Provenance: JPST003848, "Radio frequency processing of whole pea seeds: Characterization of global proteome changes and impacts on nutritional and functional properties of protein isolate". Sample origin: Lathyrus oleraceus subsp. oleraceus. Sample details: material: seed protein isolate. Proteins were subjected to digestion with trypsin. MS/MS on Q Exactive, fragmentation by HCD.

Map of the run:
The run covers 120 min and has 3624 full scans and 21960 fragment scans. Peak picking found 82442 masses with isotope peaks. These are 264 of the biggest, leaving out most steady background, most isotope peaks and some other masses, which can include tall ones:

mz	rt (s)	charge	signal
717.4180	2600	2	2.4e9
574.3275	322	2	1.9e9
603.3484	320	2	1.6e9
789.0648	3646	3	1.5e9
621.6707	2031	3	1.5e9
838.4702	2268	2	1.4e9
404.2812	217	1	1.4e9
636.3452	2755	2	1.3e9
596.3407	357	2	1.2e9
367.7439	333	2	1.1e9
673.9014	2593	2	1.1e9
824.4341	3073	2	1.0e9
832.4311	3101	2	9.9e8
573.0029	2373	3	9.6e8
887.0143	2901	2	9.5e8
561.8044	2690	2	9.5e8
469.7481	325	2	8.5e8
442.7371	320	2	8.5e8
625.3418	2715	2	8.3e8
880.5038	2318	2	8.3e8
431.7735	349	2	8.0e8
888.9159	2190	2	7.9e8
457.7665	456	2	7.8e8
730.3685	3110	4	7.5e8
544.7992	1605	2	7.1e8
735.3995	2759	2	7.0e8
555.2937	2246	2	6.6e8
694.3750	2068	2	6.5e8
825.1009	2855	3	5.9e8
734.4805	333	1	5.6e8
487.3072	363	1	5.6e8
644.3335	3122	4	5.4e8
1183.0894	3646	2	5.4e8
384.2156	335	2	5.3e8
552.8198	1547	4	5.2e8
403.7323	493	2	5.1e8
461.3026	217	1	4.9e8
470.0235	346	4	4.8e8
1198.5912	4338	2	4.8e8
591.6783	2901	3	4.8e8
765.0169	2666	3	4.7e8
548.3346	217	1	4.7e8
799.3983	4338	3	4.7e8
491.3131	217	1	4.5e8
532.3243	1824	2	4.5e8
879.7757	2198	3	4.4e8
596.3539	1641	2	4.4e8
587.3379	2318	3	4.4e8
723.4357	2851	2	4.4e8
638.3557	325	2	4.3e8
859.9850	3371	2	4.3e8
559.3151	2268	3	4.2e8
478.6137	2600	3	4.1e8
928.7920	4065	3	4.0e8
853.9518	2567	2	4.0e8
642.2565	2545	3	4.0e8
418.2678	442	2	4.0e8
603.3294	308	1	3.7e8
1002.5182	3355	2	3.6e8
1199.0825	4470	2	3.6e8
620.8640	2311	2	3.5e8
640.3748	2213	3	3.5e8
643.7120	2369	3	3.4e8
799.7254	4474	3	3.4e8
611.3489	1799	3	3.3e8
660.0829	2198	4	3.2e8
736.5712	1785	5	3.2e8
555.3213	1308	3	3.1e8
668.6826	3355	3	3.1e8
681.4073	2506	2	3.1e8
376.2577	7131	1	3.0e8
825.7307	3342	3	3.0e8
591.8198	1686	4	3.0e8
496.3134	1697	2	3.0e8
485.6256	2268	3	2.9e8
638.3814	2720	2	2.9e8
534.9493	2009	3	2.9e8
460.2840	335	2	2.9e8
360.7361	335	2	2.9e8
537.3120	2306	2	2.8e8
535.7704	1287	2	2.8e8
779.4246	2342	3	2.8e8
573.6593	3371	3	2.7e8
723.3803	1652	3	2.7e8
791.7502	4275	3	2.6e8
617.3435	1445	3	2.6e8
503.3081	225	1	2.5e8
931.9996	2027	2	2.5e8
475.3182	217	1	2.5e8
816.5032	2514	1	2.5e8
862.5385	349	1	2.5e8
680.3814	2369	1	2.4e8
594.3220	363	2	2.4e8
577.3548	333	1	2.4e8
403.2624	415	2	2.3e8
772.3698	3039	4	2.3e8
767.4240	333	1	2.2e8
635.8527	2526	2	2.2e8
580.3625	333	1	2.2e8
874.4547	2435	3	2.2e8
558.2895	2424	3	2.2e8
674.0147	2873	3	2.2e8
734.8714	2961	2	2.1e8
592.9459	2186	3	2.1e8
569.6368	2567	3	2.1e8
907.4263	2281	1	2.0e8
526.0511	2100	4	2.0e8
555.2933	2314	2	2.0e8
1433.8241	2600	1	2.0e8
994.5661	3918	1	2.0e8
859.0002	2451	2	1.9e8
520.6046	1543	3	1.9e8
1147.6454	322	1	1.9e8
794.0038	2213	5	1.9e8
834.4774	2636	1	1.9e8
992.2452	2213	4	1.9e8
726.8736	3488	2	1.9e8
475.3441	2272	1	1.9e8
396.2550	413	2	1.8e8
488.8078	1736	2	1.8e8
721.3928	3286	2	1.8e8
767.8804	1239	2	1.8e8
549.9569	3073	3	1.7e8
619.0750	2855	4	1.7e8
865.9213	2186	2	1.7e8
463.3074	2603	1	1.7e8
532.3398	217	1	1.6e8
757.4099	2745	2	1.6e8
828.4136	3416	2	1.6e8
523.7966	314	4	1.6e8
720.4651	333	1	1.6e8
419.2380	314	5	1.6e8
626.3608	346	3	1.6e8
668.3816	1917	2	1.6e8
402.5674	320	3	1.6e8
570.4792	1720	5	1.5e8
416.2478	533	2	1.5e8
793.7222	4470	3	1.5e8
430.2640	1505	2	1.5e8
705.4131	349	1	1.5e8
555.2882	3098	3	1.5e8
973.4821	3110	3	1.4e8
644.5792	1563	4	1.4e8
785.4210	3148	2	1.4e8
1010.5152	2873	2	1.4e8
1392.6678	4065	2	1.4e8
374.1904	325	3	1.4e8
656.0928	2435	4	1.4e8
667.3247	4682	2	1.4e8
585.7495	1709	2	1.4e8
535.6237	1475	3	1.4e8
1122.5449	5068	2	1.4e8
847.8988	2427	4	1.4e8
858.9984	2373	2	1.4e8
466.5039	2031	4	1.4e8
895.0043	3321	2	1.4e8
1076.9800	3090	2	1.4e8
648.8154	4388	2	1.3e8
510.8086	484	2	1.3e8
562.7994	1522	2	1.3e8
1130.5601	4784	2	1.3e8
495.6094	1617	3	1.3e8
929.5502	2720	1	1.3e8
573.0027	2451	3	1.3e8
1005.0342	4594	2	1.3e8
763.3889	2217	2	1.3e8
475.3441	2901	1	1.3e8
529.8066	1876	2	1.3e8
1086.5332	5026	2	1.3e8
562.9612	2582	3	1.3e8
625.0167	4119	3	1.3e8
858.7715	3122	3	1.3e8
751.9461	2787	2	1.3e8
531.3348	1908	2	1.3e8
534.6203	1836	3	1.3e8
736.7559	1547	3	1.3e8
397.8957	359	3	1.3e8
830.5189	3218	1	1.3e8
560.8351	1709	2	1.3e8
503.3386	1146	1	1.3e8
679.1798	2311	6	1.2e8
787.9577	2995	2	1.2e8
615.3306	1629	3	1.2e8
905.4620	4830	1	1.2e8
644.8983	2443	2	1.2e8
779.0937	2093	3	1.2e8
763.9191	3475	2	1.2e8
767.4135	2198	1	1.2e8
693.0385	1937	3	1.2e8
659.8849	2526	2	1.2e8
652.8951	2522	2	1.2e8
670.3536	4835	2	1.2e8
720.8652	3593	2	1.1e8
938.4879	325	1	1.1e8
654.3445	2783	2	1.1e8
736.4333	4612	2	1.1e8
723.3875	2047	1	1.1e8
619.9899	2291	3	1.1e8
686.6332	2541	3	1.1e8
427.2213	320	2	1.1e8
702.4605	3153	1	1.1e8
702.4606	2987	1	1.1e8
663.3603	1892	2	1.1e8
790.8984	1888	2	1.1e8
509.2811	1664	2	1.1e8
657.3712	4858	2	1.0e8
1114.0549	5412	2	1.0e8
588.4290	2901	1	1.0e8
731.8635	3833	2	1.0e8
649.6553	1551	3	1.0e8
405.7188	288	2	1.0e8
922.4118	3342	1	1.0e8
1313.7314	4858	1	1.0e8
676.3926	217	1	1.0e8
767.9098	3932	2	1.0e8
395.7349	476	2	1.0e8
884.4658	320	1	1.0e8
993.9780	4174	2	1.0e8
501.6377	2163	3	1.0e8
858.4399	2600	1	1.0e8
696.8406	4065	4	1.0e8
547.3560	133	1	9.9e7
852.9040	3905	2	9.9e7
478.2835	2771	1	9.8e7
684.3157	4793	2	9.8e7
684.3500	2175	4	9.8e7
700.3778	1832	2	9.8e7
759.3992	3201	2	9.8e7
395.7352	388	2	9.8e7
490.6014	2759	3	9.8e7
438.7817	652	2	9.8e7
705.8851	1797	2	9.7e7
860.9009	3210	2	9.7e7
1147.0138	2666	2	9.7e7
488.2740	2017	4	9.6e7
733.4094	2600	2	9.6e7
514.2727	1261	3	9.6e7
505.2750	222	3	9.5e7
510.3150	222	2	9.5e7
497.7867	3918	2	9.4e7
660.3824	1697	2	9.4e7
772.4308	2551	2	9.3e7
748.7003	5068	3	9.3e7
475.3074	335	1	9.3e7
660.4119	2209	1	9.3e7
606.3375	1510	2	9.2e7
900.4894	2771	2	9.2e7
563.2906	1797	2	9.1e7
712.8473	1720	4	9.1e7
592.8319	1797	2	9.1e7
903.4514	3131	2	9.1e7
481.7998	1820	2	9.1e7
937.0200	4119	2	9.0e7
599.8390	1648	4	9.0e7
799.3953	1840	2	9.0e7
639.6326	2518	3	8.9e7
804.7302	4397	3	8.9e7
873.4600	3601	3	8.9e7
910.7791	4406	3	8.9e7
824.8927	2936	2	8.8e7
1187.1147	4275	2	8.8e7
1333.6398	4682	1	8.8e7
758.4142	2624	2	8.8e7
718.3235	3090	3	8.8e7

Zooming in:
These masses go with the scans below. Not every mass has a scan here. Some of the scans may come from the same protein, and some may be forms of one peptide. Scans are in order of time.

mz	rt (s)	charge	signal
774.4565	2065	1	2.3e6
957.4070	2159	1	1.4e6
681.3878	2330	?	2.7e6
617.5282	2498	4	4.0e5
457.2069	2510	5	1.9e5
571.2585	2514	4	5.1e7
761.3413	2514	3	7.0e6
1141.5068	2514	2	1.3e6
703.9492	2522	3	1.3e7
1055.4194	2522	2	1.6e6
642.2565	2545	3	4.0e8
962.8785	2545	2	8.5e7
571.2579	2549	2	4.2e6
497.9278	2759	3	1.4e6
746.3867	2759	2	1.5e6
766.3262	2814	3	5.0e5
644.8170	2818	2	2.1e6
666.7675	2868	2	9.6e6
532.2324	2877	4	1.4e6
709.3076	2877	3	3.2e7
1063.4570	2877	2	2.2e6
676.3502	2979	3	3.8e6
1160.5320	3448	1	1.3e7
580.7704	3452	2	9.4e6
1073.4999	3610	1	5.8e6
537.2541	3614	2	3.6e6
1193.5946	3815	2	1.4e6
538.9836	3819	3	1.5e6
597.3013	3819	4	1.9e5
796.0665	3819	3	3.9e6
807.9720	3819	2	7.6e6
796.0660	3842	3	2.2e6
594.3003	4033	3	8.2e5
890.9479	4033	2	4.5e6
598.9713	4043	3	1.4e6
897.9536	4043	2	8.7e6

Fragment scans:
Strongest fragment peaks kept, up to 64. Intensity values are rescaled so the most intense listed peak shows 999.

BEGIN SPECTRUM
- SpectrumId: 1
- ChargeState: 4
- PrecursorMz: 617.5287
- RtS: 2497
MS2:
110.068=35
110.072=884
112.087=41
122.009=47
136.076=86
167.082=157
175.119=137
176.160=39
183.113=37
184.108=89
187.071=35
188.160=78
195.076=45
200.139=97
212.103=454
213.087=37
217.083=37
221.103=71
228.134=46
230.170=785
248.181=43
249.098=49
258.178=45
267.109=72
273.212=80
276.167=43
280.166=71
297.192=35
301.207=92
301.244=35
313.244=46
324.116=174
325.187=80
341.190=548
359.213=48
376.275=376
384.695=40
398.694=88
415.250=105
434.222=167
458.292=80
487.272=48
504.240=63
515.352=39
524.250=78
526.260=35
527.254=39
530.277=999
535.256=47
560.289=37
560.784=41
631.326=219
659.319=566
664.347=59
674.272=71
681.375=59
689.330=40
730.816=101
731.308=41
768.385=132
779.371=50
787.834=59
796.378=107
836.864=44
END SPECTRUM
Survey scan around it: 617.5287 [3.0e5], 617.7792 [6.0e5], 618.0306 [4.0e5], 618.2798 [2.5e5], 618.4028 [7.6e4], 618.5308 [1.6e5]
Peak identities: 376.28 (y1 +K[+229.1629]), 681.38 (y3 +C[+45.9877]R), 341.19 (y3++), 434.22 (y5++ +AD), 535.26 (y7++ +SD), 674.27 (y9++ +C[+45.9877]E), 730.82 (y10++ +L), 787.83 (y11++ +N), 301.21 (b1 +[+229.1629]-A), 415.25 (b2 +N), 530.28 (b3 +D), 659.32 (b4 +E), 796.38 (b5 +H), 398.69 (b5++), 504.24 (b7++ +PN), 560.78 (b8++ +L), 515.35 (y2-NH3), 258.18 (y2-NH3++), 664.35 (y3-NH3), 779.37 (y4-NH3), 273.21 (a1), 631.33 (a4), 768.39 (a5), 184.11 (internal PN-CO), 187.07 (internal DA), 200.14 (internal NL-CO), 212.10 (internal PN), 217.08 (internal ES), 228.13 (internal NL), 249.10 (internal EH-H2O), 267.11 (internal EH), 325.19 (internal PNL), 110.07 (H immonium), 112.09 (R-NH3 immonium), 230.17 (whole tag)
Peptide candidates:
- [+229.1629]-ANDEHPNLC[+45.9877]ESDADC[+45.9877]RK[+229.1629] (prob. 0.90)
From: Albumin-1 D (P62929)

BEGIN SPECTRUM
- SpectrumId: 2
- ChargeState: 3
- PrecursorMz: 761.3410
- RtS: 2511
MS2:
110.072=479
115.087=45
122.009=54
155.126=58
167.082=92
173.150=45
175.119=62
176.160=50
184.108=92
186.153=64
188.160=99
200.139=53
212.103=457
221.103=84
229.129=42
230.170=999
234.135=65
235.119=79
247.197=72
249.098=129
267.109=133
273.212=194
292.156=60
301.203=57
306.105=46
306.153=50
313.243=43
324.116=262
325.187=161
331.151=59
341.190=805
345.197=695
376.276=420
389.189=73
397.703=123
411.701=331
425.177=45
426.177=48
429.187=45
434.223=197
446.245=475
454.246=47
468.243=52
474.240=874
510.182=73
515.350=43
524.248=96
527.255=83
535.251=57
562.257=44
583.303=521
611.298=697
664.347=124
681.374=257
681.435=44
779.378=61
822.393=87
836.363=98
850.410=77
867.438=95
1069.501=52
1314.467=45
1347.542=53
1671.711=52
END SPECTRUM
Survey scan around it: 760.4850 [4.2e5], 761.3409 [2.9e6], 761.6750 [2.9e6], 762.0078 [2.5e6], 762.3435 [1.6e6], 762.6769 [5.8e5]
Relative to scan 1, this peptide measures about 185.08 Da lighter. The peaks in common include that scan's y1, y3, y3++, y5++ and y7++. Shifted by that mass, divided by the ion's charge: scan 1's b3 to 345.20 (b1 here), b4 to 474.24 (b2 here), b5 to 611.30 (b3 here), b5++ to 306.15 (b3++ here), b7++ to 411.70 (b5++ here).
Peak identities: 376.28 (y1 +K[+229.1629]), 681.37 (y3 +C[+45.9877]R), 341.19 (y3++), 867.44 (y5 +AD), 434.22 (y5++), 1069.50 (y7 +SD), 535.25 (y7++), 1347.54 (y9 +C[+45.9877]E), 1671.71 (y12 +PNL), 836.36 (y12++), 345.20 (b1 +[+229.1629]-D), 474.24 (b2 +E), 611.30 (b3 +H), 306.15 (b3++), 822.39 (b5 +PN), 411.70 (b5++), 468.24 (b6++ +L), 515.35 (y2-NH3), 664.35 (y3-NH3), 779.38 (y4-NH3), 850.41 (y5-NH3), 446.25 (a2), 583.30 (a3), 184.11 (internal PN-CO), 212.10 (internal PN), 235.12 (internal HP), 249.10 (internal EH-H2O), 267.11 (internal EH), 306.11 (internal C[+45.9877]R), 325.19 (internal PNL), 110.07 (H immonium), 230.17 (whole tag)
Peptide candidates:
- [+229.1629]-DEHPNLC[+45.9877]ESDADC[+45.9877]RK[+229.1629] (prob. 0.90)
From: Albumin-1 D (P62929)

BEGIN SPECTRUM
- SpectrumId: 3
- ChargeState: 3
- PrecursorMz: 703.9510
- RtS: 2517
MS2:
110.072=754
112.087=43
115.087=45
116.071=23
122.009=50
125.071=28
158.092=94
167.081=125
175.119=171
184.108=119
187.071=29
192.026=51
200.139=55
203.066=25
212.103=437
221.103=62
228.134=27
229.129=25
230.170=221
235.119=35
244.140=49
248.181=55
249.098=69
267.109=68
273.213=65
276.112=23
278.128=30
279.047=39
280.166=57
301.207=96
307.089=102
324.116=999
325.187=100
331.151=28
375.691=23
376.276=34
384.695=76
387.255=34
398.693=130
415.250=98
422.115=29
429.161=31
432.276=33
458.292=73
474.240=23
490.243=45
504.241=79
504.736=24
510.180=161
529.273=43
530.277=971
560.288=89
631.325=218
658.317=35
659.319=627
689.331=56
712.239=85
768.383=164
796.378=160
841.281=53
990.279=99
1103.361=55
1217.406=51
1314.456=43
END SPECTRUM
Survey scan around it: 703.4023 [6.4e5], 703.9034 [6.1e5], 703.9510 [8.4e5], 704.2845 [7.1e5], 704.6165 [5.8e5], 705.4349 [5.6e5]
Compared with scan 1, this peptide measures about 357.25 Da lighter. Shared peaks include that scan's b1, b2, b3, b4, b5, b5++ and b7++. Shifted by that mass: scan 1's y3 to 324.12 (y2 here).
Peak identities: 175.12 (y1 +R), 324.12 (y2 +C[+45.9877]), 510.18 (y4 +AD), 712.24 (y6 +SD), 841.28 (y7 +E), 990.28 (y8 +C[+45.9877]), 1103.36 (y9 +L), 1217.41 (y10 +N), 1314.46 (y11 +P), 301.21 (b1 +[+229.1629]-A), 415.25 (b2 +N), 530.28 (b3 +D), 659.32 (b4 +E), 796.38 (b5 +H), 398.69 (b5++), 504.24 (b7++ +PN), 158.09 (y1-NH3), 307.09 (y2-NH3), 422.12 (y3-NH3), 273.21 (a1), 387.26 (a2), 631.33 (a4), 768.38 (a5), 184.11 (internal PN-CO), 187.07 (internal DA), 200.14 (internal NL-CO), 203.07 (internal SD), 212.10 (internal PN), 228.13 (internal NL), 235.12 (internal HP), 249.10 (internal EH-H2O), 267.11 (internal EH), 279.05 (internal C[+45.9877]E), 325.19 (internal PNL), 110.07 (H immonium), 112.09 (R-NH3 immonium), 230.17 (whole tag)
Peptide candidates:
- [+229.1629]-ANDEHPNLC[+45.9877]ESDADC[+45.9877]R (prob. 0.90)
From: Albumin-1 D (P62929)

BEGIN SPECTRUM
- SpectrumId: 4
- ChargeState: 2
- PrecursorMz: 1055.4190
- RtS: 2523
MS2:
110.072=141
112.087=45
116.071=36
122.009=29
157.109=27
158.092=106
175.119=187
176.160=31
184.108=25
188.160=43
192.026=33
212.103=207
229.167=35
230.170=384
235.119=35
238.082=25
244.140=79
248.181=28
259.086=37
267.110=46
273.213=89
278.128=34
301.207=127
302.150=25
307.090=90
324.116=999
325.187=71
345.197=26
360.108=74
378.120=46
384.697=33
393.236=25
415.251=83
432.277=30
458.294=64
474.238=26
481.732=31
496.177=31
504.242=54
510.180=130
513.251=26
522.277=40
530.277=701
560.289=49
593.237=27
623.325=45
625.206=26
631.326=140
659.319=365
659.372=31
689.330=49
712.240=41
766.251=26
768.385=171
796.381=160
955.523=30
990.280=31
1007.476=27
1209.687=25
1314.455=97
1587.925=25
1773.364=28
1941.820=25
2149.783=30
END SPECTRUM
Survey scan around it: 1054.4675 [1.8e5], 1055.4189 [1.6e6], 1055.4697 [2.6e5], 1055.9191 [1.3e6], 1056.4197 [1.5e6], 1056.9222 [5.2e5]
Same neutral mass as scan 3, in a different charge state and at about the same time. The peaks in common include that scan's b4, b5, y1, y2, y4, y6, y8 and y11.
Peak identities: 175.12 (y1 +R), 324.12 (y2 +C[+45.9877]), 510.18 (y4 +AD), 625.21 (y5 +D), 712.24 (y6 +S), 990.28 (y8 +C[+45.9877]E), 1314.46 (y11 +PNL), 301.21 (b1 +[+229.1629]-A), 415.25 (b2 +N), 530.28 (b3 +D), 659.32 (b4 +E), 796.38 (b5 +H), 1007.48 (b7 +PN), 157.11 (y1-H2O), 158.09 (y1-NH3), 307.09 (y2-NH3), 513.25 (b3-NH3), 273.21 (a1), 631.33 (a4), 768.39 (a5), 184.11 (internal PN-CO), 212.10 (internal PN), 235.12 (internal HP), 267.11 (internal EH), 325.19 (internal PNL), 496.18 (internal NDEH), 110.07 (H immonium), 112.09 (R-NH3 immonium), 230.17 (whole tag)
Peptide candidates:
- [+229.1629]-ANDEHPNLC[+45.9877]ESDADC[+45.9877]R (prob. 0.90)
From: Albumin-1 D (P62929)

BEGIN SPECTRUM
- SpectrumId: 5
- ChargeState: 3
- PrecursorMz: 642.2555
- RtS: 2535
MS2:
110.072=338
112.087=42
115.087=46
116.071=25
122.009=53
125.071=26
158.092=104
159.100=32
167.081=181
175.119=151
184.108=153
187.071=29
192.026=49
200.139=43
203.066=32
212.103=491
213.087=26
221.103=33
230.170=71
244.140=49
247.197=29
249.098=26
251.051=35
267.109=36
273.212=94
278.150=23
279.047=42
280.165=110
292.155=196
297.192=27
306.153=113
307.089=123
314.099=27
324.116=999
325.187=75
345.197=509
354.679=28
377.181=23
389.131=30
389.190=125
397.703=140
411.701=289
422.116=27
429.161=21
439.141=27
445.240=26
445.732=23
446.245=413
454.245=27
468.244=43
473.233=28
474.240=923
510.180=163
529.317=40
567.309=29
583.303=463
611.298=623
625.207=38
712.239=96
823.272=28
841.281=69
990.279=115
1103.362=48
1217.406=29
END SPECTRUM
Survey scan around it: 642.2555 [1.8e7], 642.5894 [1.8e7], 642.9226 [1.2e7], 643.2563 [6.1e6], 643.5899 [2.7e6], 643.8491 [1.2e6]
Compared with scan 4, this peptide measures about 185.08 Da lighter. Recurring here: that scan's y1, y2, y4, y5, y6 and y8. Shifted by that mass: that scan's b3 to 345.20 (b1 here), b4 to 474.24 (b2 here), b5 to 611.30 (b3 here).
Peak identities: 175.12 (y1 +R), 324.12 (y2 +C[+45.9877]), 439.14 (y3 +D), 510.18 (y4 +A), 625.21 (y5 +D), 712.24 (y6 +S), 841.28 (y7 +E), 990.28 (y8 +C[+45.9877]), 1103.36 (y9 +L), 1217.41 (y10 +N), 345.20 (b1 +[+229.1629]-D), 474.24 (b2 +E), 611.30 (b3 +H), 306.15 (b3++), 354.68 (b4++ +P), 411.70 (b5++ +N), 468.24 (b6++ +L), 158.09 (y1-NH3), 307.09 (y2-NH3), 422.12 (y3-NH3), 823.27 (y7-H2O), 446.25 (a2), 583.30 (a3), 184.11 (internal PN-CO), 187.07 (internal DA), 203.07 (internal SD), 212.10 (internal PN), 249.10 (internal EH-H2O), 251.05 (internal C[+45.9877]E-CO), 267.11 (internal EH), 279.05 (internal C[+45.9877]E), 325.19 (internal PNL), 389.13 (internal SDAD), 110.07 (H immonium), 112.09 (R-NH3 immonium), 230.17 (whole tag)
Peptide candidates:
- [+229.1629]-DEHPNLC[+45.9877]ESDADC[+45.9877]R (prob. 0.90)
From: Albumin-1 D (P62929)

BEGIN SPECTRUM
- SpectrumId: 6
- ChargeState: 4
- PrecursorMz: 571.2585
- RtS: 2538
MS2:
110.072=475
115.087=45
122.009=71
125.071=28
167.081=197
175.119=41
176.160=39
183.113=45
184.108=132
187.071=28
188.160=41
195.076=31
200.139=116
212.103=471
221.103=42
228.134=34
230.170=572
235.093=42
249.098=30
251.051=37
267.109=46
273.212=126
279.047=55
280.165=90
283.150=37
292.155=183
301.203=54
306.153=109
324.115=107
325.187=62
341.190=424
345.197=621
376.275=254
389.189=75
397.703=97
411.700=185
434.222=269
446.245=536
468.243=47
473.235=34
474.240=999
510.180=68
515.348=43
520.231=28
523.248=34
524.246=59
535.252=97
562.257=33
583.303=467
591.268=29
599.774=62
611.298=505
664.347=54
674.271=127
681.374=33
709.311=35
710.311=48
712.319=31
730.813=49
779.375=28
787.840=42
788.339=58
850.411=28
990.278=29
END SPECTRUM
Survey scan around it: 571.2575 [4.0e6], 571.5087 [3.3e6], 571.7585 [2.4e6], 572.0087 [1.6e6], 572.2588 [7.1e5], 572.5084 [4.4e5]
Same neutral mass as scan 2, in a different charge state and at about the same time. Recurring here: scan 2's b3++, b5++, b6++, y1, y3, y3++, y5++ and y7++.
Peak identities: 376.28 (y1 +K[+229.1629]), 681.37 (y3 +C[+45.9877]R), 341.19 (y3++), 434.22 (y5++ +AD), 535.25 (y7++ +SD), 599.77 (y8++ +E), 674.27 (y9++ +C[+45.9877]), 730.81 (y10++ +L), 787.84 (y11++ +N), 345.20 (b1 +[+229.1629]-D), 474.24 (b2 +E), 611.30 (b3 +H), 306.15 (b3++), 411.70 (b5++ +PN), 468.24 (b6++ +L), 515.35 (y2-NH3), 664.35 (y3-NH3), 779.38 (y4-NH3), 850.41 (y5-NH3), 446.25 (a2), 583.30 (a3), 184.11 (internal PN-CO), 187.07 (internal DA), 200.14 (internal NL-CO), 212.10 (internal PN), 228.13 (internal NL), 249.10 (internal EH-H2O), 251.05 (internal C[+45.9877]E-CO), 267.11 (internal EH), 279.05 (internal C[+45.9877]E), 325.19 (internal PNL), 110.07 (H immonium), 230.17 (whole tag), 788.34 (y11++ isotope)
Peptide candidates:
- [+229.1629]-DEHPNLC[+45.9877]ESDADC[+45.9877]RK[+229.1629] (prob. 0.90)
From: Albumin-1 D (P62929)

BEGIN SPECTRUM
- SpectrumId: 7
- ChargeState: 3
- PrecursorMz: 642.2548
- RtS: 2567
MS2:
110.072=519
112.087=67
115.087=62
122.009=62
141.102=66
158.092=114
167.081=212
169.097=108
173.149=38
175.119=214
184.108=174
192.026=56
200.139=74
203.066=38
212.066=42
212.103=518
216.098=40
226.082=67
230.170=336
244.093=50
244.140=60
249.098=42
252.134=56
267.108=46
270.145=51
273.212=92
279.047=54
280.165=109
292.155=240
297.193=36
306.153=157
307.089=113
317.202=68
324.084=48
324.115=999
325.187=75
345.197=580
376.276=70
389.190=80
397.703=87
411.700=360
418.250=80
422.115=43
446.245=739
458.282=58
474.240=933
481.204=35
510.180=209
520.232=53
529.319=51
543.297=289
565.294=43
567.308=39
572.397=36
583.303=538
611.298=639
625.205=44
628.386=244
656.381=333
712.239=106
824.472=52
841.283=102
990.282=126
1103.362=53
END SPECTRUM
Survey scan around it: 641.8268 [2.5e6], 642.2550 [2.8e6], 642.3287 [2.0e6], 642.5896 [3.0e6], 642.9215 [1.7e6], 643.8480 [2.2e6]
The same precursor as scan 5. The peaks in common include scan 5's y1, y2, y4, y5, y6, y7, y8 and y9.
Peak identities: 175.12 (y1 +R), 324.12 (y2 +C[+45.9877]), 510.18 (y4 +AD), 625.21 (y5 +D), 712.24 (y6 +S), 841.28 (y7 +E), 990.28 (y8 +C[+45.9877]), 1103.36 (y9 +L), 345.20 (b1 +[+229.1629]-D), 474.24 (b2 +E), 611.30 (b3 +H), 306.15 (b3++), 411.70 (b5++ +PN), 158.09 (y1-NH3), 307.09 (y2-NH3), 422.12 (y3-NH3), 317.20 (a1), 446.25 (a2), 583.30 (a3), 184.11 (internal PN-CO), 203.07 (internal SD), 212.10 (internal PN), 249.10 (internal EH-H2O), 267.11 (internal EH), 279.05 (internal C[+45.9877]E), 325.19 (internal PNL), 110.07 (H immonium), 112.09 (R-NH3 immonium), 230.17 (whole tag)
Peptide candidates:
- [+229.1629]-DEHPNLC[+45.9877]ESDADC[+45.9877]R (prob. 0.90)
From: Albumin-1 D (P62929)

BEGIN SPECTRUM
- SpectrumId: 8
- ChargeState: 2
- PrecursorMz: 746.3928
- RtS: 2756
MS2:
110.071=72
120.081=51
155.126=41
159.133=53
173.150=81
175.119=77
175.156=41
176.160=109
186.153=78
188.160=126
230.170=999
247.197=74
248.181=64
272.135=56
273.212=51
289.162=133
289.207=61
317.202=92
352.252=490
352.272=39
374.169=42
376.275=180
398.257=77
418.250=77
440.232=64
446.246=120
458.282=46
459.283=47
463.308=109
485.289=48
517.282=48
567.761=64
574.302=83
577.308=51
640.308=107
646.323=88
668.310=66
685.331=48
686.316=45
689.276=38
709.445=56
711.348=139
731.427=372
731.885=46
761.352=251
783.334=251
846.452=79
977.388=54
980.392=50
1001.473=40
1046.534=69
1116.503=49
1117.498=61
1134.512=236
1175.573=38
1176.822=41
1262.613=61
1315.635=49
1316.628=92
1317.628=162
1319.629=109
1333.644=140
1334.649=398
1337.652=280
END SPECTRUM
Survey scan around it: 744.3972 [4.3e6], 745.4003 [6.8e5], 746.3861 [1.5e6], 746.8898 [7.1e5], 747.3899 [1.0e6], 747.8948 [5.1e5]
Peak identities: 376.28 (y1 +K[TMT6plex]), 463.31 (y2 +S), 709.45 (y4 +VF), 846.45 (y5 +D[Cation:Na]), 1046.53 (y7 +AE), 1175.57 (y8 +E), 317.20 (b1 +[TMT6plex]-S), 446.25 (b2 +E), 517.28 (b3 +A), 646.32 (b4 +E), 783.33 (b5 +D[Cation:Na]), 1116.50 (b8 +VFS), 289.21 (a1), 418.25 (a2), 120.08 (F immonium), 230.17 (whole tag), 1117.50 (b8 isotope)
Peptide candidates:
- [TMT6plex]-SEAEDVFSK[TMT6plex] and a sodium ion in place of a proton (+21.982 Da), position not fixed by the fragments (prob. 0.90)
From: a variant or close relative of Albumin-1 D (P62929)

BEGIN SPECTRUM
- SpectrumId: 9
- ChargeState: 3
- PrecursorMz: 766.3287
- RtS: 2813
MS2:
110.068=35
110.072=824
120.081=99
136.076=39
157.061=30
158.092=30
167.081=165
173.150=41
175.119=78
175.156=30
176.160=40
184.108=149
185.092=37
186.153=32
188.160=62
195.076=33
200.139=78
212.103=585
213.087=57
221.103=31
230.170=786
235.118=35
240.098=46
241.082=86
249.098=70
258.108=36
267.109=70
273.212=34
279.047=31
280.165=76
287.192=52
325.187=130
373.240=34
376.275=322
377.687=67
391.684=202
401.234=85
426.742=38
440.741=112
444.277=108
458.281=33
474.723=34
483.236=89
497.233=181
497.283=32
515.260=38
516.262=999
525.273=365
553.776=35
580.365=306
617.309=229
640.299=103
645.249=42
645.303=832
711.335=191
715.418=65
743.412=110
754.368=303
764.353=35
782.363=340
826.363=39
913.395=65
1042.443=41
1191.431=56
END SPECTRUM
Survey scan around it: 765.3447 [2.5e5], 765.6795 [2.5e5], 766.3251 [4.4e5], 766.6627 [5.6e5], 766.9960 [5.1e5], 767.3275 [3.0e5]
Peak identities: 376.28 (y1 +K[+229.1629]), 525.27 (y2 +C[+45.9877]), 640.30 (y3 +D), 711.34 (y4 +A), 826.36 (y5 +D), 913.40 (y6 +S), 1042.44 (y7 +E), 1191.43 (y8 +C[+45.9877]), 287.19 (b1 +[+229.1629]-G), 401.23 (b2 +N), 516.26 (b3 +D), 645.30 (b4 +E), 782.36 (b5 +H), 391.68 (b5++), 497.23 (b7++ +PN), 553.78 (b8++ +L), 764.35 (b5-H2O), 373.24 (a2), 617.31 (a4), 754.37 (a5), 184.11 (internal PN-CO), 212.10 (internal PN), 235.12 (internal HP), 249.10 (internal EH-H2O), 267.11 (internal EH), 279.05 (internal C[+45.9877]E), 325.19 (internal PNL), 110.07 (H immonium), 230.17 (whole tag)
Peptide candidates:
- [+229.1629]-GNDEHPNLC[+45.9877]ESDADC[+45.9877]K[+229.1629] (prob. 0.90)
From: Albumin-1 E (P62930)

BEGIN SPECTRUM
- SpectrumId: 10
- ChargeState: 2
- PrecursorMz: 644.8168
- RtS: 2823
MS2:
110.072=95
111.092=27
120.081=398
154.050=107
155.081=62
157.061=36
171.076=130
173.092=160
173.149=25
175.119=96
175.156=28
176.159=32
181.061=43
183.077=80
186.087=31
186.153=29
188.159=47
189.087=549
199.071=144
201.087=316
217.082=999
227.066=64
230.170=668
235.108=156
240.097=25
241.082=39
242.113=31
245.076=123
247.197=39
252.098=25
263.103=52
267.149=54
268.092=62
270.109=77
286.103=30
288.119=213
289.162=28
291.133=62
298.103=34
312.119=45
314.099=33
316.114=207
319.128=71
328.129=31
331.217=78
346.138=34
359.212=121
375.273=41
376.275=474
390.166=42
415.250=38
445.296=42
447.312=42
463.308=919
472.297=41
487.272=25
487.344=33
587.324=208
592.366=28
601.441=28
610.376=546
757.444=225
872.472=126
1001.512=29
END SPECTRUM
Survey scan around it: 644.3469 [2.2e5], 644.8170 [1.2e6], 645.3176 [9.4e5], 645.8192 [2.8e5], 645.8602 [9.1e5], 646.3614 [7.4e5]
Peak identities: 376.28 (y1 +K[TMT6plex]), 463.31 (y2 +S), 610.38 (y3 +F), 757.44 (y4 +F), 872.47 (y5 +D), 1001.51 (y6 +E), 217.08 (b2 +SE), 288.12 (b3 +A), 445.30 (y2-H2O), 592.37 (y3-H2O), 199.07 (b2-H2O), 270.11 (b3-H2O), 189.09 (a2), 173.09 (internal EA-CO), 183.08 (internal EA-H2O), 201.09 (internal EA), 227.07 (internal ED-H2O), 235.11 (internal FS), 245.08 (internal ED), 263.10 (internal DF), 298.10 (internal AED-H2O), 316.11 (internal AED), 120.08 (F immonium), 230.17 (whole tag)
Peptide candidates:
- SEAEDFFSK[TMT6plex] (prob. 0.99)
From: Albumin-1 D (P62929)

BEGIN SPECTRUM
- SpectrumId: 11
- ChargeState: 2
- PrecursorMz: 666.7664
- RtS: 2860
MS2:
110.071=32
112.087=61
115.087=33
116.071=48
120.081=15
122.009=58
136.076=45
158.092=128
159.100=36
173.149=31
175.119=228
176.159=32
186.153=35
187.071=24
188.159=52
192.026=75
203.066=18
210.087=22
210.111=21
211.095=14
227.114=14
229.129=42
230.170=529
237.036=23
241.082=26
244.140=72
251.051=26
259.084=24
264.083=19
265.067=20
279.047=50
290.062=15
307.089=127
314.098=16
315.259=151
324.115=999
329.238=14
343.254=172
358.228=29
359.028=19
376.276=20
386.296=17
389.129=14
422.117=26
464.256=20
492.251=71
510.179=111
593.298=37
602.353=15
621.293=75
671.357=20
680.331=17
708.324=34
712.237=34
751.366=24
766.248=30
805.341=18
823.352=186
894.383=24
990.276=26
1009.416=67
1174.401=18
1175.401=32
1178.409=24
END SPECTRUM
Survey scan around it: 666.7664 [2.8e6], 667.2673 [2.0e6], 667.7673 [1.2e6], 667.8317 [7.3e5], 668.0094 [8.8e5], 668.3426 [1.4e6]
Compared with scan 7, this peptide measures about 592.22 Da lighter. The peaks in common include that scan's y1, y2, y4, y6 and y8.
Peak identities: 175.12 (y1 +R), 324.12 (y2 +C[+45.9877]), 510.18 (y4 +AD), 712.24 (y6 +SD), 990.28 (y8 +C[+45.9877]E), 343.25 (b1 +[+229.1629]-L), 492.25 (b2 +C[+45.9877]), 621.29 (b3 +E), 708.32 (b4 +S), 823.35 (b5 +D), 894.38 (b6 +A), 1009.42 (b7 +D), 158.09 (y1-NH3), 307.09 (y2-NH3), 422.12 (y3-NH3), 805.34 (b5-H2O), 315.26 (a1), 464.26 (a2), 593.30 (a3), 680.33 (a4), 187.07 (internal DA), 203.07 (internal SD), 251.05 (internal C[+45.9877]E-CO), 279.05 (internal C[+45.9877]E), 389.13 (internal SDAD), 112.09 (R-NH3 immonium), 230.17 (whole tag)
Peptide candidates:
- [+229.1629]-LC[+45.9877]ESDADC[+45.9877]R (prob. 0.90)
From: Albumin-1 D (P62929)

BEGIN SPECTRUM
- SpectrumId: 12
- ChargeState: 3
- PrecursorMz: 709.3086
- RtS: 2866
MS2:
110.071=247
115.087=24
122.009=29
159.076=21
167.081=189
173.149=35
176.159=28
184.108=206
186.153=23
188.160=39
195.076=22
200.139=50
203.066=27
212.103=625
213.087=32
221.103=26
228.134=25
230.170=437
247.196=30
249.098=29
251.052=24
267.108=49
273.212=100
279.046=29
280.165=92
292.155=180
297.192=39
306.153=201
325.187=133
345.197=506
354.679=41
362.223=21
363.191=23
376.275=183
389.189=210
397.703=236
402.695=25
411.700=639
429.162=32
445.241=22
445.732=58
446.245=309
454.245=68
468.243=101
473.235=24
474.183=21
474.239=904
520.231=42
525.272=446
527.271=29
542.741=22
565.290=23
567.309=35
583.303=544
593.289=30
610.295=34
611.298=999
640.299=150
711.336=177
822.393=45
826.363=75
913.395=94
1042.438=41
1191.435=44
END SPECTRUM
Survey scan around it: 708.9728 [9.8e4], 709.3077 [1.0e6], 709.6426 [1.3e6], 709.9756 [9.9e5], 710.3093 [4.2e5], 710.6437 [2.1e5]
Relative to scan 9, this peptide measures about 171.06 Da lighter. The peaks in common include scan 9's y1, y2, y3, y4, y5, y6, y7 and y8. Shifted by that mass, divided by the ion's charge: that scan's b3 to 345.20 (b1 here), b4 to 474.24 (b2 here), b5 to 611.30 (b3 here), b5++ to 306.15 (b3++ here), b7++ to 411.70 (b5++ here).
Peak identities: 376.28 (y1 +K[+229.1629]), 525.27 (y2 +C[+45.9877]), 640.30 (y3 +D), 711.34 (y4 +A), 826.36 (y5 +D), 913.40 (y6 +S), 1042.44 (y7 +E), 1191.44 (y8 +C[+45.9877]), 345.20 (b1 +[+229.1629]-D), 474.24 (b2 +E), 611.30 (b3 +H), 306.15 (b3++), 354.68 (b4++ +P), 822.39 (b5 +N), 411.70 (b5++), 468.24 (b6++ +L), 542.74 (b7++ +C[+45.9877]), 593.29 (b3-H2O), 402.70 (b5-H2O++), 446.25 (a2), 583.30 (a3), 184.11 (internal PN-CO), 200.14 (internal NL-CO), 203.07 (internal SD), 212.10 (internal PN), 228.13 (internal NL), 249.10 (internal EH-H2O), 251.05 (internal C[+45.9877]E-CO), 267.11 (internal EH), 279.05 (internal C[+45.9877]E), 325.19 (internal PNL), 474.18 (internal PNLC[+45.9877]), 110.07 (H immonium), 230.17 (whole tag)
Peptide candidates:
- [+229.1629]-DEHPNLC[+45.9877]ESDADC[+45.9877]K[+229.1629] (prob. 0.90)
From: a variant or close relative of Albumin-1 D (P62929)

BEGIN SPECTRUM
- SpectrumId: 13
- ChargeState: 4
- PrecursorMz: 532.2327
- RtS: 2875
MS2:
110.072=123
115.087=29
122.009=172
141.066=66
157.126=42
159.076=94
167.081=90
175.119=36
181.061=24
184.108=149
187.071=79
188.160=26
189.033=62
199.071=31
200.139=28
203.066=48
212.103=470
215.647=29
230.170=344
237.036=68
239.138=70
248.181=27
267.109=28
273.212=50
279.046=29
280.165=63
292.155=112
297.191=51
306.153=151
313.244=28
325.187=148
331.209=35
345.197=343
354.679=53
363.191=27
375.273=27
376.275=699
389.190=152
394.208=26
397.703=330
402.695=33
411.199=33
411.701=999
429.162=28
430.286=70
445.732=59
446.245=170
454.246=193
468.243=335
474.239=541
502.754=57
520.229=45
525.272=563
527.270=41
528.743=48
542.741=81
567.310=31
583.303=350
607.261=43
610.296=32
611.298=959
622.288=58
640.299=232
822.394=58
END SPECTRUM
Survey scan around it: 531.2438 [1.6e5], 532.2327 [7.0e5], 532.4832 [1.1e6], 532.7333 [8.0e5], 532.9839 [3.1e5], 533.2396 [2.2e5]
Same neutral mass as scan 12, at another charge and at about the same time. Shared peaks include scan 12's b4++, b5, b5++, b6++, b7++, y1, y2 and y3.
Peak identities: 376.28 (y1 +K[+229.1629]), 525.27 (y2 +C[+45.9877]), 640.30 (y3 +D), 345.20 (b1 +[+229.1629]-D), 474.24 (b2 +E), 611.30 (b3 +H), 306.15 (b3++), 354.68 (b4++ +P), 822.39 (b5 +N), 411.70 (b5++), 468.24 (b6++ +L), 542.74 (b7++ +C[+45.9877]), 607.26 (b8++ +E), 622.29 (y3-H2O), 402.70 (b5-H2O++), 446.25 (a2), 583.30 (a3), 159.08 (internal DA-CO), 184.11 (internal PN-CO), 187.07 (internal DA), 203.07 (internal SD), 212.10 (internal PN), 267.11 (internal EH), 279.05 (internal C[+45.9877]E), 325.19 (internal PNL), 110.07 (H immonium), 230.17 (whole tag)
Peptide candidates:
- [+229.1629]-DEHPNLC[+45.9877]ESDADC[+45.9877]K[+229.1629] (prob. 0.90)
From: a variant or close relative of Albumin-1 D (P62929)

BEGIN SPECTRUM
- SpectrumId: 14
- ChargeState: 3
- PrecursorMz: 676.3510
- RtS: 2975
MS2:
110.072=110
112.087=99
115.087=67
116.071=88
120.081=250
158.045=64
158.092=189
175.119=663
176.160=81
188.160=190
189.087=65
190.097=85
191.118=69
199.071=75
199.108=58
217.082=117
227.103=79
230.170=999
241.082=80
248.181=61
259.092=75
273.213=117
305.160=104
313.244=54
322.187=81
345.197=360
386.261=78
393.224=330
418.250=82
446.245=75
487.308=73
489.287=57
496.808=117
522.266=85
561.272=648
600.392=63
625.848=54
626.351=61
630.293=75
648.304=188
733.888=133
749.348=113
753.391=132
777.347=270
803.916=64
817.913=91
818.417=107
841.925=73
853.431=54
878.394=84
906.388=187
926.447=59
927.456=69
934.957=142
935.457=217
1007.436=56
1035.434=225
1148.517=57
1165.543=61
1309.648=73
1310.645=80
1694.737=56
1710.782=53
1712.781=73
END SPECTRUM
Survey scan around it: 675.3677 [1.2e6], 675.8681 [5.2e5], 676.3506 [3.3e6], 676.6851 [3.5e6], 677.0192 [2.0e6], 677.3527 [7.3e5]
Peak identities: 175.12 (y1 +R), 322.19 (y2 +F), 393.22 (y3 +A), 522.27 (y4 +E), 496.81 (y6++ +LK[TMT6plex]), 625.85 (y8++ +EE), 733.89 (y10++ +SE), 841.93 (y12++ +TD), 345.20 (b1 +[TMT6plex]-D), 446.25 (b2 +T), 561.27 (b3 +D), 648.30 (b4 +S), 777.35 (b5 +E), 906.39 (b6 +E), 1035.43 (b7 +E), 1148.52 (b8 +L), 753.39 (b9++ +K[TMT6plex]), 817.91 (b10++ +E), 853.43 (b11++ +A), 158.09 (y1-NH3), 305.16 (y2-NH3), 630.29 (b4-H2O), 418.25 (a2), 749.35 (a5), 878.39 (a6), 1007.44 (a7), 189.09 (internal TD-CO), 199.07 (internal TD-H2O), 217.08 (internal TD), 241.08 (internal EE-H2O), 259.09 (internal EE), 487.31 (internal K[TMT6plex]E), 600.39 (internal ELK[TMT6plex]), 112.09 (R-NH3 immonium), 120.08 (F immonium), 230.17 (whole tag), 626.35 (y8++ isotope), 818.42 (b10++ isotope)
Peptide candidates:
- [TMT6plex]-DTDSEEELK[TMT6plex]EAFR (prob. 0.99)
From: Calmodulin (KIW84_012260, Q6LCY3)

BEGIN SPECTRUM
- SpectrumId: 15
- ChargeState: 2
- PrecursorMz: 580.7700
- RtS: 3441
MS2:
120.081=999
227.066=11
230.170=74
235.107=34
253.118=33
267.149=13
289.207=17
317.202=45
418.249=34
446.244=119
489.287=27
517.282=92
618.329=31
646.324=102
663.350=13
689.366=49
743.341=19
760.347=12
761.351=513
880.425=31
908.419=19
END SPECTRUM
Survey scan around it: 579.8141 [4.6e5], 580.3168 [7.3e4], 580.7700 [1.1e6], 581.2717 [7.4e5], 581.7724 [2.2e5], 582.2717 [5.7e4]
Peak identities: 253.12 (y2 +FS), 317.20 (b1 +[TMT6plex]-S), 446.24 (b2 +E), 517.28 (b3 +A), 646.32 (b4 +E), 761.35 (b5 +D), 908.42 (b6 +F), 235.11 (y2-H2O), 743.34 (b5-H2O), 289.21 (a1), 418.25 (a2), 489.29 (a3), 618.33 (a4), 880.43 (a6), 120.08 (F immonium), 230.17 (whole tag)
Peptide candidates:
- [TMT6plex]-SEAEDFFS (prob. 0.99)
From: Albumin-1 D (P62929)

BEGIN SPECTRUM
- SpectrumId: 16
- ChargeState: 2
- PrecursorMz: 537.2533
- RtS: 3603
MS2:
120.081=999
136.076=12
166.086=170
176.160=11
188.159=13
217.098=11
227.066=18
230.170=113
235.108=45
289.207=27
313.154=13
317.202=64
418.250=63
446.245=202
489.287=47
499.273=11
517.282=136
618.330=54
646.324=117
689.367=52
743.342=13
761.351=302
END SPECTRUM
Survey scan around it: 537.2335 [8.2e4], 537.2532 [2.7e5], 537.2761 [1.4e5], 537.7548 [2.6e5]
Against scan 15, the neutral mass is about 87.03 Da lighter. Recurring here: that scan's b1, b2, b3, b4 and b5. Moved by the same mass: scan 15's y2 to 166.09 (y1 here).
Peak identities: 166.09 (y1 +F), 313.15 (y2 +F), 317.20 (b1 +[TMT6plex]-S), 446.25 (b2 +E), 517.28 (b3 +A), 646.32 (b4 +E), 761.35 (b5 +D), 499.27 (b3-H2O), 743.34 (b5-H2O), 289.21 (a1), 418.25 (a2), 489.29 (a3), 618.33 (a4), 120.08 (F immonium), 230.17 (whole tag)
Peptide candidates:
- [TMT6plex]-SEAEDFF (prob. 0.99)
From: Albumin-1 D (P62929)

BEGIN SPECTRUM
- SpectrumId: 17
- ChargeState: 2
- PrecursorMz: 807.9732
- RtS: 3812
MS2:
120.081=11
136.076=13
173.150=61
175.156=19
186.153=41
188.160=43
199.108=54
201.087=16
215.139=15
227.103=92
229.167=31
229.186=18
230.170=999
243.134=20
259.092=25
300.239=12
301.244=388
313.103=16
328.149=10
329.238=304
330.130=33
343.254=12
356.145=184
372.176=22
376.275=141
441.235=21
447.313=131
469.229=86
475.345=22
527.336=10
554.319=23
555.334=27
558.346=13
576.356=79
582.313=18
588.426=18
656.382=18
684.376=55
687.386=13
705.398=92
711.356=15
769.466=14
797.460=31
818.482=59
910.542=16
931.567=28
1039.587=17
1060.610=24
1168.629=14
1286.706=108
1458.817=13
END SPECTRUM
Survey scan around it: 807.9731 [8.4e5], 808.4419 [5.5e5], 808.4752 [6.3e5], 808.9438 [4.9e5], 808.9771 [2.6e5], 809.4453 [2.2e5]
Peak identities: 376.28 (y1 +K[TMT6plex]), 447.31 (y2 +A), 576.36 (y3 +E), 705.40 (y4 +E), 818.48 (y5 +L), 931.57 (y6 +L), 1060.61 (y7 +E), 1286.71 (y9 +PE), 329.24 (b1 +[TMT6plex]-V), 555.33 (b3 +PE), 684.38 (b4 +E), 797.46 (b5 +L), 910.54 (b6 +L), 1039.59 (b7 +E), 1168.63 (b8 +E), 558.35 (y3-H2O), 687.39 (y4-H2O), 301.24 (a1), 527.34 (a3), 656.38 (a4), 769.47 (a5), 199.11 (internal PE-CO), 201.09 (internal EA), 215.14 (internal EL-CO), 227.10 (internal PE), 243.13 (internal EL), 259.09 (internal EE), 330.13 (internal EEA), 356.15 (internal PEE), 372.18 (internal EEL), 469.23 (internal PEEL), 582.31 (internal PEELL), 711.36 (internal PEELLE), 230.17 (whole tag)
Peptide candidates:
- [TMT6plex]-VPEELLEEAK[TMT6plex] (prob. 0.99)
From: Proteasome subunit alpha type (KIW84_012258, A0A9D5BHA0)

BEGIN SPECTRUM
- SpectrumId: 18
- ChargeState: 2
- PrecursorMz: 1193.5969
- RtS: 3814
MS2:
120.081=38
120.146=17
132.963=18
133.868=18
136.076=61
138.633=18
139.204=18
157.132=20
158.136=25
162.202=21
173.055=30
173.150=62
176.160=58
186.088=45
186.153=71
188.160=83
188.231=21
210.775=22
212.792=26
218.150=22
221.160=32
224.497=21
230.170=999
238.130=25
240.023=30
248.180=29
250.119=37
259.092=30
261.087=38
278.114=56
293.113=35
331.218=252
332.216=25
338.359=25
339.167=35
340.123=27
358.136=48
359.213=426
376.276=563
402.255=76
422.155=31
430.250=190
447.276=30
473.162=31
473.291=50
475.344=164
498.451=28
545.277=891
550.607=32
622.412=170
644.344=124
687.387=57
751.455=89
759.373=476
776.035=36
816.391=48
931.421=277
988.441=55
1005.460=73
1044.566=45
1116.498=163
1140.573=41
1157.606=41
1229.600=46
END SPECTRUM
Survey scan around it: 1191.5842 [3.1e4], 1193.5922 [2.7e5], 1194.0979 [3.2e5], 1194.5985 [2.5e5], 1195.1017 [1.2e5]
Peak identities: 376.28 (y1 +K[TMT6plex]), 475.34 (y2 +V), 622.41 (y3 +F), 751.46 (y4 +E), 1157.61 (y7 +NYE), 359.21 (b1 +[TMT6plex]-E), 430.25 (b2 +A), 545.28 (b3 +D), 644.34 (b4 +V), 759.37 (b5 +D), 816.39 (b6 +G), 931.42 (b7 +D), 988.44 (b8 +G), 1116.50 (b9 +Q), 1140.57 (y7-NH3), 331.22 (a1), 402.26 (a2), 173.06 (internal DG), 186.09 (internal GQ), 250.12 (internal NY-CO), 259.09 (internal EE), 278.11 (internal NY), 293.11 (internal YE), 358.14 (internal GDGQ), 422.16 (internal YEE), 120.08 (F immonium), 136.08 (Y immonium), 230.17 (whole tag)
Peptide candidates:
- [TMT6plex]-EADVDGDGQINYEEFVK[TMT6plex] (prob. 0.99)
From: Calmodulin (KIW84_012260, Q6LCY3)

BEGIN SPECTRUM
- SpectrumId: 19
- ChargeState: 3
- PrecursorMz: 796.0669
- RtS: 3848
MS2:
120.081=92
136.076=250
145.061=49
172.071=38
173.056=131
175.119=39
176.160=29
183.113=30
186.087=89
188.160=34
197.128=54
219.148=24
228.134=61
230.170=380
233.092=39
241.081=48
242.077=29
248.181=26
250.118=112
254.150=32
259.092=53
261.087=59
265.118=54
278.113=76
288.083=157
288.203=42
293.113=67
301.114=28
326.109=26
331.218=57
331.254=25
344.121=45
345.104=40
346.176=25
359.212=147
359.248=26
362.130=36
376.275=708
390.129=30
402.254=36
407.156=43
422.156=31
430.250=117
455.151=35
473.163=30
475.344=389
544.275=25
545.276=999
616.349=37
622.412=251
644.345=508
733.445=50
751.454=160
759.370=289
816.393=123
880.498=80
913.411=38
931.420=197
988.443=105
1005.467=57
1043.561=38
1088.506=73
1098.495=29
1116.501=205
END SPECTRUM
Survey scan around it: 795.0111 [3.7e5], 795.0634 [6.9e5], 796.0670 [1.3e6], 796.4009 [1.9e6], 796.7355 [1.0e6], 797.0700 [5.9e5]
The same neutral mass as scan 18, in a different charge state. Shared peaks include that scan's b6, b7, b8, b9, y1, y2, y3 and y4.
Peak identities: 376.28 (y1 +K[TMT6plex]), 475.34 (y2 +V), 622.41 (y3 +F), 751.45 (y4 +E), 880.50 (y5 +E), 1043.56 (y6 +Y), 359.21 (b1 +[TMT6plex]-E), 430.25 (b2 +A), 545.28 (b3 +D), 644.35 (b4 +V), 759.37 (b5 +D), 816.39 (b6 +G), 931.42 (b7 +D), 988.44 (b8 +G), 1116.50 (b9 +Q), 359.25 (y1-NH3), 733.45 (y4-H2O), 913.41 (b7-H2O), 1098.50 (b9-H2O), 331.22 (a1), 402.25 (a2), 616.35 (a4), 1088.51 (a9), 145.06 (internal DG-CO), 173.06 (internal DG), 186.09 (internal GQ), 228.13 (internal IN), 241.08 (internal EE-H2O), 250.12 (internal NY-CO), 259.09 (internal EE), 265.12 (internal YE-CO), 278.11 (internal NY), 288.08 (internal DGD), 293.11 (internal YE), 301.11 (internal DGQ), 345.10 (internal DGDG), 407.16 (internal NYE), 422.16 (internal YEE), 120.08 (F immonium), 136.08 (Y immonium), 230.17 (whole tag)
Peptide candidates:
- [TMT6plex]-EADVDGDGQINYEEFVK[TMT6plex] (prob. 0.99)
From: Calmodulin (KIW84_012260, Q6LCY3)

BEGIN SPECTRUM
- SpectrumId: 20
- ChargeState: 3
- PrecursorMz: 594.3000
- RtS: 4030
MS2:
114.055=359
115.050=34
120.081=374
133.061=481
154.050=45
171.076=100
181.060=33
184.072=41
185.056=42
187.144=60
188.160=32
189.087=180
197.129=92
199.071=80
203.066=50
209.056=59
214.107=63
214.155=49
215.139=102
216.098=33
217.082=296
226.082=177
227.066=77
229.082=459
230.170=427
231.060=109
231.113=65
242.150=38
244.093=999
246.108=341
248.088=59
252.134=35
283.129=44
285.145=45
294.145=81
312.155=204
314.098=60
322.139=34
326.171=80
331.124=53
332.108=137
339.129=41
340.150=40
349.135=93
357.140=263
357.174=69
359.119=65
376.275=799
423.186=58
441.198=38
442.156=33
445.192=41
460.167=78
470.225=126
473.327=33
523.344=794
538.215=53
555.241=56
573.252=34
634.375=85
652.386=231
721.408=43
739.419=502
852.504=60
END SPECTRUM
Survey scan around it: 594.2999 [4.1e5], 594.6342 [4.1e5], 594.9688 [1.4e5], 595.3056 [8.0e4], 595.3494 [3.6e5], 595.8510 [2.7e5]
Peak identities: 376.28 (y1 +K[TMT6plex]), 523.34 (y2 +F), 652.39 (y3 +E), 739.42 (y4 +S), 852.50 (y5 +I), 114.06 (b1 +[Acetyl]-A), 229.08 (b2 +D), 357.14 (b3 +Q), 470.23 (b4 +L), 634.38 (y3-H2O), 721.41 (y4-H2O), 339.13 (b3-H2O), 187.14 (internal LT-CO), 189.09 (internal TD-CO), 197.13 (internal LT-H2O), 199.07 (internal TD-H2O), 203.07 (internal DD-CO), 214.16 (internal QL-CO), 215.14 (internal LT), 216.10 (internal DQ-CO), 217.08 (internal TD), 231.06 (internal DD), 242.15 (internal QL), 244.09 (internal DQ), 314.10 (internal TDD-H2O), 332.11 (internal TDD), 357.17 (internal DQL), 359.12 (internal DDQ), 445.19 (internal LTDD), 460.17 (internal TDDQ), 120.08 (F immonium), 230.17 (whole tag)
Peptide candidates:
- [Acetyl]-ADQLTDDQISEFK[TMT6plex] (prob. 0.99)
From: Calmodulin (KIW84_012260, Q6LCY3)

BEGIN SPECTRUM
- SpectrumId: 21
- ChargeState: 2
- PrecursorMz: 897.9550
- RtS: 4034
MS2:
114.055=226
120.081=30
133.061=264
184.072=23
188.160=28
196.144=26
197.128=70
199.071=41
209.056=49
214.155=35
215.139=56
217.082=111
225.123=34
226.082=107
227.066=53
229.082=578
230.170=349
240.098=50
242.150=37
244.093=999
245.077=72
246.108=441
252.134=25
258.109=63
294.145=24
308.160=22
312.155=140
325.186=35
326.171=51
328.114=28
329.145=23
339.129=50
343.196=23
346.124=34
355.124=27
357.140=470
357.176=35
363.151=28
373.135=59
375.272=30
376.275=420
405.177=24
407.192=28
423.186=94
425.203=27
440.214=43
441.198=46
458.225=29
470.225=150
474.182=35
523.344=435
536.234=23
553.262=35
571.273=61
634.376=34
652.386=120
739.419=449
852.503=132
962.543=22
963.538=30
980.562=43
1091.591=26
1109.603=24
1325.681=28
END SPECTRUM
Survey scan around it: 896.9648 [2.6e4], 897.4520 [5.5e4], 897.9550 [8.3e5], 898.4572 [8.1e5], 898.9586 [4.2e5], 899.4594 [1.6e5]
Peak identities: 376.28 (y1 +K[TMT6plex]), 523.34 (y2 +F), 652.39 (y3 +E), 739.42 (y4 +S), 852.50 (y5 +I), 980.56 (y6 +Q), 1109.60 (y7 +E), 1325.68 (y9 +TD), 114.06 (b1 +[Acetyl]-A), 229.08 (b2 +D), 357.14 (b3 +Q), 470.23 (b4 +L), 571.27 (b5 +T), 634.38 (y3-H2O), 962.54 (y6-H2O), 963.54 (y6-NH3), 1091.59 (y7-H2O), 339.13 (b3-H2O), 553.26 (b5-H2O), 329.15 (a3), 197.13 (internal LT-H2O), 199.07 (internal TD-H2O), 214.16 (internal QL-CO), 215.14 (internal LT), 217.08 (internal TD), 227.07 (internal DE-H2O), 240.10 (internal EQ-H2O), 242.15 (internal QL), 244.09 (internal DQ), 245.08 (internal DE), 258.11 (internal EQ), 325.19 (internal QLT-H2O), 328.11 (internal TDE-H2O), 343.20 (internal QLT), 346.12 (internal TDE), 355.12 (internal DEQ-H2O), 357.18 (internal DQL), 373.14 (internal DEQ), 458.23 (internal DQLT), 474.18 (internal TDEQ), 120.08 (F immonium), 230.17 (whole tag)
Peptide candidates:
- [Acetyl]-ADQLTDEQISEFK[TMT6plex] (prob. 0.99)
From: a variant or close relative of Calmodulin (KIW84_012260, Q6LCY3)

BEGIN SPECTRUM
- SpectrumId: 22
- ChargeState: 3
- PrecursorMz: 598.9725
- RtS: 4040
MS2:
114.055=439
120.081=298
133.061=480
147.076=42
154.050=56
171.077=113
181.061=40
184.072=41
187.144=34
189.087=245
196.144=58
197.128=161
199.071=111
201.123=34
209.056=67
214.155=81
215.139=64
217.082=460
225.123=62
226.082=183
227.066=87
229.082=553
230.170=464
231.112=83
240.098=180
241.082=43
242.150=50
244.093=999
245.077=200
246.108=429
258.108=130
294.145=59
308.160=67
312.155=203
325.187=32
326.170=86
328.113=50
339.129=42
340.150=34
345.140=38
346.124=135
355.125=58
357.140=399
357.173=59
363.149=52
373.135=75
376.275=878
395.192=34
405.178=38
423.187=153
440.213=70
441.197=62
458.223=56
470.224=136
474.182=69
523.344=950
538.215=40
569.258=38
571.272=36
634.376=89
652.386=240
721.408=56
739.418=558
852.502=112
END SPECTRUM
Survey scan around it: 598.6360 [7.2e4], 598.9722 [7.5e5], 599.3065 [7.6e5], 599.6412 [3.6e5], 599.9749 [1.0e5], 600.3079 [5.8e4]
The same neutral mass as scan 21, in a different charge state and at about the same time. The peaks in common include scan 21's b3, b4, b5, y1, y2, y3, y4 and y5.
Peak identities: 376.28 (y1 +K[TMT6plex]), 523.34 (y2 +F), 652.39 (y3 +E), 739.42 (y4 +S), 852.50 (y5 +I), 114.06 (b1 +[Acetyl]-A), 229.08 (b2 +D), 357.14 (b3 +Q), 470.22 (b4 +L), 571.27 (b5 +T), 634.38 (y3-H2O), 721.41 (y4-H2O), 339.13 (b3-H2O), 187.14 (internal LT-CO), 189.09 (internal TD-CO), 197.13 (internal LT-H2O), 199.07 (internal TD-H2O), 201.12 (internal IS), 214.16 (internal QL-CO), 215.14 (internal LT), 217.08 (internal TD), 227.07 (internal DE-H2O), 240.10 (internal EQ-H2O), 242.15 (internal QL), 244.09 (internal DQ), 245.08 (internal DE), 258.11 (internal EQ), 328.11 (internal TDE-H2O), 346.12 (internal TDE), 355.13 (internal DEQ-H2O), 373.14 (internal DEQ), 458.22 (internal DQLT), 474.18 (internal TDEQ), 120.08 (F immonium), 230.17 (whole tag)
Peptide candidates:
- [Acetyl]-ADQLTDEQISEFK[TMT6plex] (prob. 0.99)
From: a variant or close relative of Calmodulin (KIW84_012260, Q6LCY3)

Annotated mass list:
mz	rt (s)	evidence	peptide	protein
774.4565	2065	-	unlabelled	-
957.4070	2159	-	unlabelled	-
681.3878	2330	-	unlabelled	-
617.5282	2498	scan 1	[+229.1629]-ANDEHPNLC[+45.9877]ESDADC[+45.9877]RK[+229.1629]	Albumin-1 D (P62929)
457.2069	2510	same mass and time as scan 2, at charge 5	[+229.1629]-DEHPNLC[+45.9877]ESDADC[+45.9877]RK[+229.1629]	Albumin-1 D (P62929)
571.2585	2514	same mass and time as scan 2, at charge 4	[+229.1629]-DEHPNLC[+45.9877]ESDADC[+45.9877]RK[+229.1629]	Albumin-1 D (P62929)
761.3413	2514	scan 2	[+229.1629]-DEHPNLC[+45.9877]ESDADC[+45.9877]RK[+229.1629]	Albumin-1 D (P62929)
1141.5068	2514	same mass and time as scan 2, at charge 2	[+229.1629]-DEHPNLC[+45.9877]ESDADC[+45.9877]RK[+229.1629]	Albumin-1 D (P62929)
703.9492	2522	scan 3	[+229.1629]-ANDEHPNLC[+45.9877]ESDADC[+45.9877]R	Albumin-1 D (P62929)
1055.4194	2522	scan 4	[+229.1629]-ANDEHPNLC[+45.9877]ESDADC[+45.9877]R	Albumin-1 D (P62929)
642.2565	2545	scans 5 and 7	[+229.1629]-DEHPNLC[+45.9877]ESDADC[+45.9877]R	Albumin-1 D (P62929)
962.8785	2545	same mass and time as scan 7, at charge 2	[+229.1629]-DEHPNLC[+45.9877]ESDADC[+45.9877]R	Albumin-1 D (P62929)
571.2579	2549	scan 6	[+229.1629]-DEHPNLC[+45.9877]ESDADC[+45.9877]RK[+229.1629]	Albumin-1 D (P62929)
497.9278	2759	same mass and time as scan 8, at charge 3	[TMT6plex]-SEAEDVFSK[TMT6plex] with a sodium ion in place of a proton (+21.982 Da) (unlocalised)	a variant or close relative of Albumin-1 D (P62929)
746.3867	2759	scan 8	[TMT6plex]-SEAEDVFSK[TMT6plex], carrying a sodium ion in place of a proton (+21.982 Da) at an undetermined site	a variant or close relative of Albumin-1 D (P62929)
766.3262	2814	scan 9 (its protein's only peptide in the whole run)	[+229.1629]-GNDEHPNLC[+45.9877]ESDADC[+45.9877]K[+229.1629]	Albumin-1 E (P62930) (rests on one peptide)
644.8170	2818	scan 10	SEAEDFFSK[TMT6plex]	Albumin-1 D (P62929)
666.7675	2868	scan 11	[+229.1629]-LC[+45.9877]ESDADC[+45.9877]R	Albumin-1 D (P62929)
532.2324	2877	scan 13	[+229.1629]-DEHPNLC[+45.9877]ESDADC[+45.9877]K[+229.1629]	a variant or close relative of Albumin-1 D (P62929)
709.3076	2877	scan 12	[+229.1629]-DEHPNLC[+45.9877]ESDADC[+45.9877]K[+229.1629]	a variant or close relative of Albumin-1 D (P62929)
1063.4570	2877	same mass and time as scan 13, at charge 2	[+229.1629]-DEHPNLC[+45.9877]ESDADC[+45.9877]K[+229.1629]	a variant or close relative of Albumin-1 D (P62929)
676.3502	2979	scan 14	[TMT6plex]-DTDSEEELK[TMT6plex]EAFR	Calmodulin (Q6LCY3)
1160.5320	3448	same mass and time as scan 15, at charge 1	[TMT6plex]-SEAEDFFS	Albumin-1 D (P62929)
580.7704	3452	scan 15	[TMT6plex]-SEAEDFFS	Albumin-1 D (P62929)
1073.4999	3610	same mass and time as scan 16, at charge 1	[TMT6plex]-SEAEDFF	Albumin-1 D (P62929)
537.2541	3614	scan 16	[TMT6plex]-SEAEDFF	Albumin-1 D (P62929)
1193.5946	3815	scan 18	[TMT6plex]-EADVDGDGQINYEEFVK[TMT6plex]	Calmodulin (Q6LCY3)
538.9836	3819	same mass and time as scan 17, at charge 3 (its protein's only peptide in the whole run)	[TMT6plex]-VPEELLEEAK[TMT6plex]	Proteasome subunit alpha type (A0A9D5BHA0) (rests on one peptide)
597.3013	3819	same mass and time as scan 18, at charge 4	[TMT6plex]-EADVDGDGQINYEEFVK[TMT6plex]	Calmodulin (Q6LCY3)
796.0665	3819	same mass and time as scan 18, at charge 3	[TMT6plex]-EADVDGDGQINYEEFVK[TMT6plex]	Calmodulin (Q6LCY3)
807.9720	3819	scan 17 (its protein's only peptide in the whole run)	[TMT6plex]-VPEELLEEAK[TMT6plex]	Proteasome subunit alpha type (A0A9D5BHA0) (rests on one peptide)
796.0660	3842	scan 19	[TMT6plex]-EADVDGDGQINYEEFVK[TMT6plex]	Calmodulin (Q6LCY3)
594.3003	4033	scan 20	[Acetyl]-ADQLTDDQISEFK[TMT6plex]	Calmodulin (Q6LCY3)
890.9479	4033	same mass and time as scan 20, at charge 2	[Acetyl]-ADQLTDDQISEFK[TMT6plex]	Calmodulin (Q6LCY3)
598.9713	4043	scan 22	[Acetyl]-ADQLTDEQISEFK[TMT6plex]	a variant or close relative of Calmodulin (Q6LCY3)
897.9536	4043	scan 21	[Acetyl]-ADQLTDEQISEFK[TMT6plex]	a variant or close relative of Calmodulin (Q6LCY3)

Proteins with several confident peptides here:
- Scans 1, 2, 3, 4, 5, 6, 7, 8, 10, 11, 12, 13, 15 and 16: 10 peptides of Albumin-1 D (P62929) or of its close relatives.
- Scans 14, 18, 19, 20, 21 and 22: 4 peptides of Calmodulin (KIW84_012260, Q6LCY3) or of its close relatives.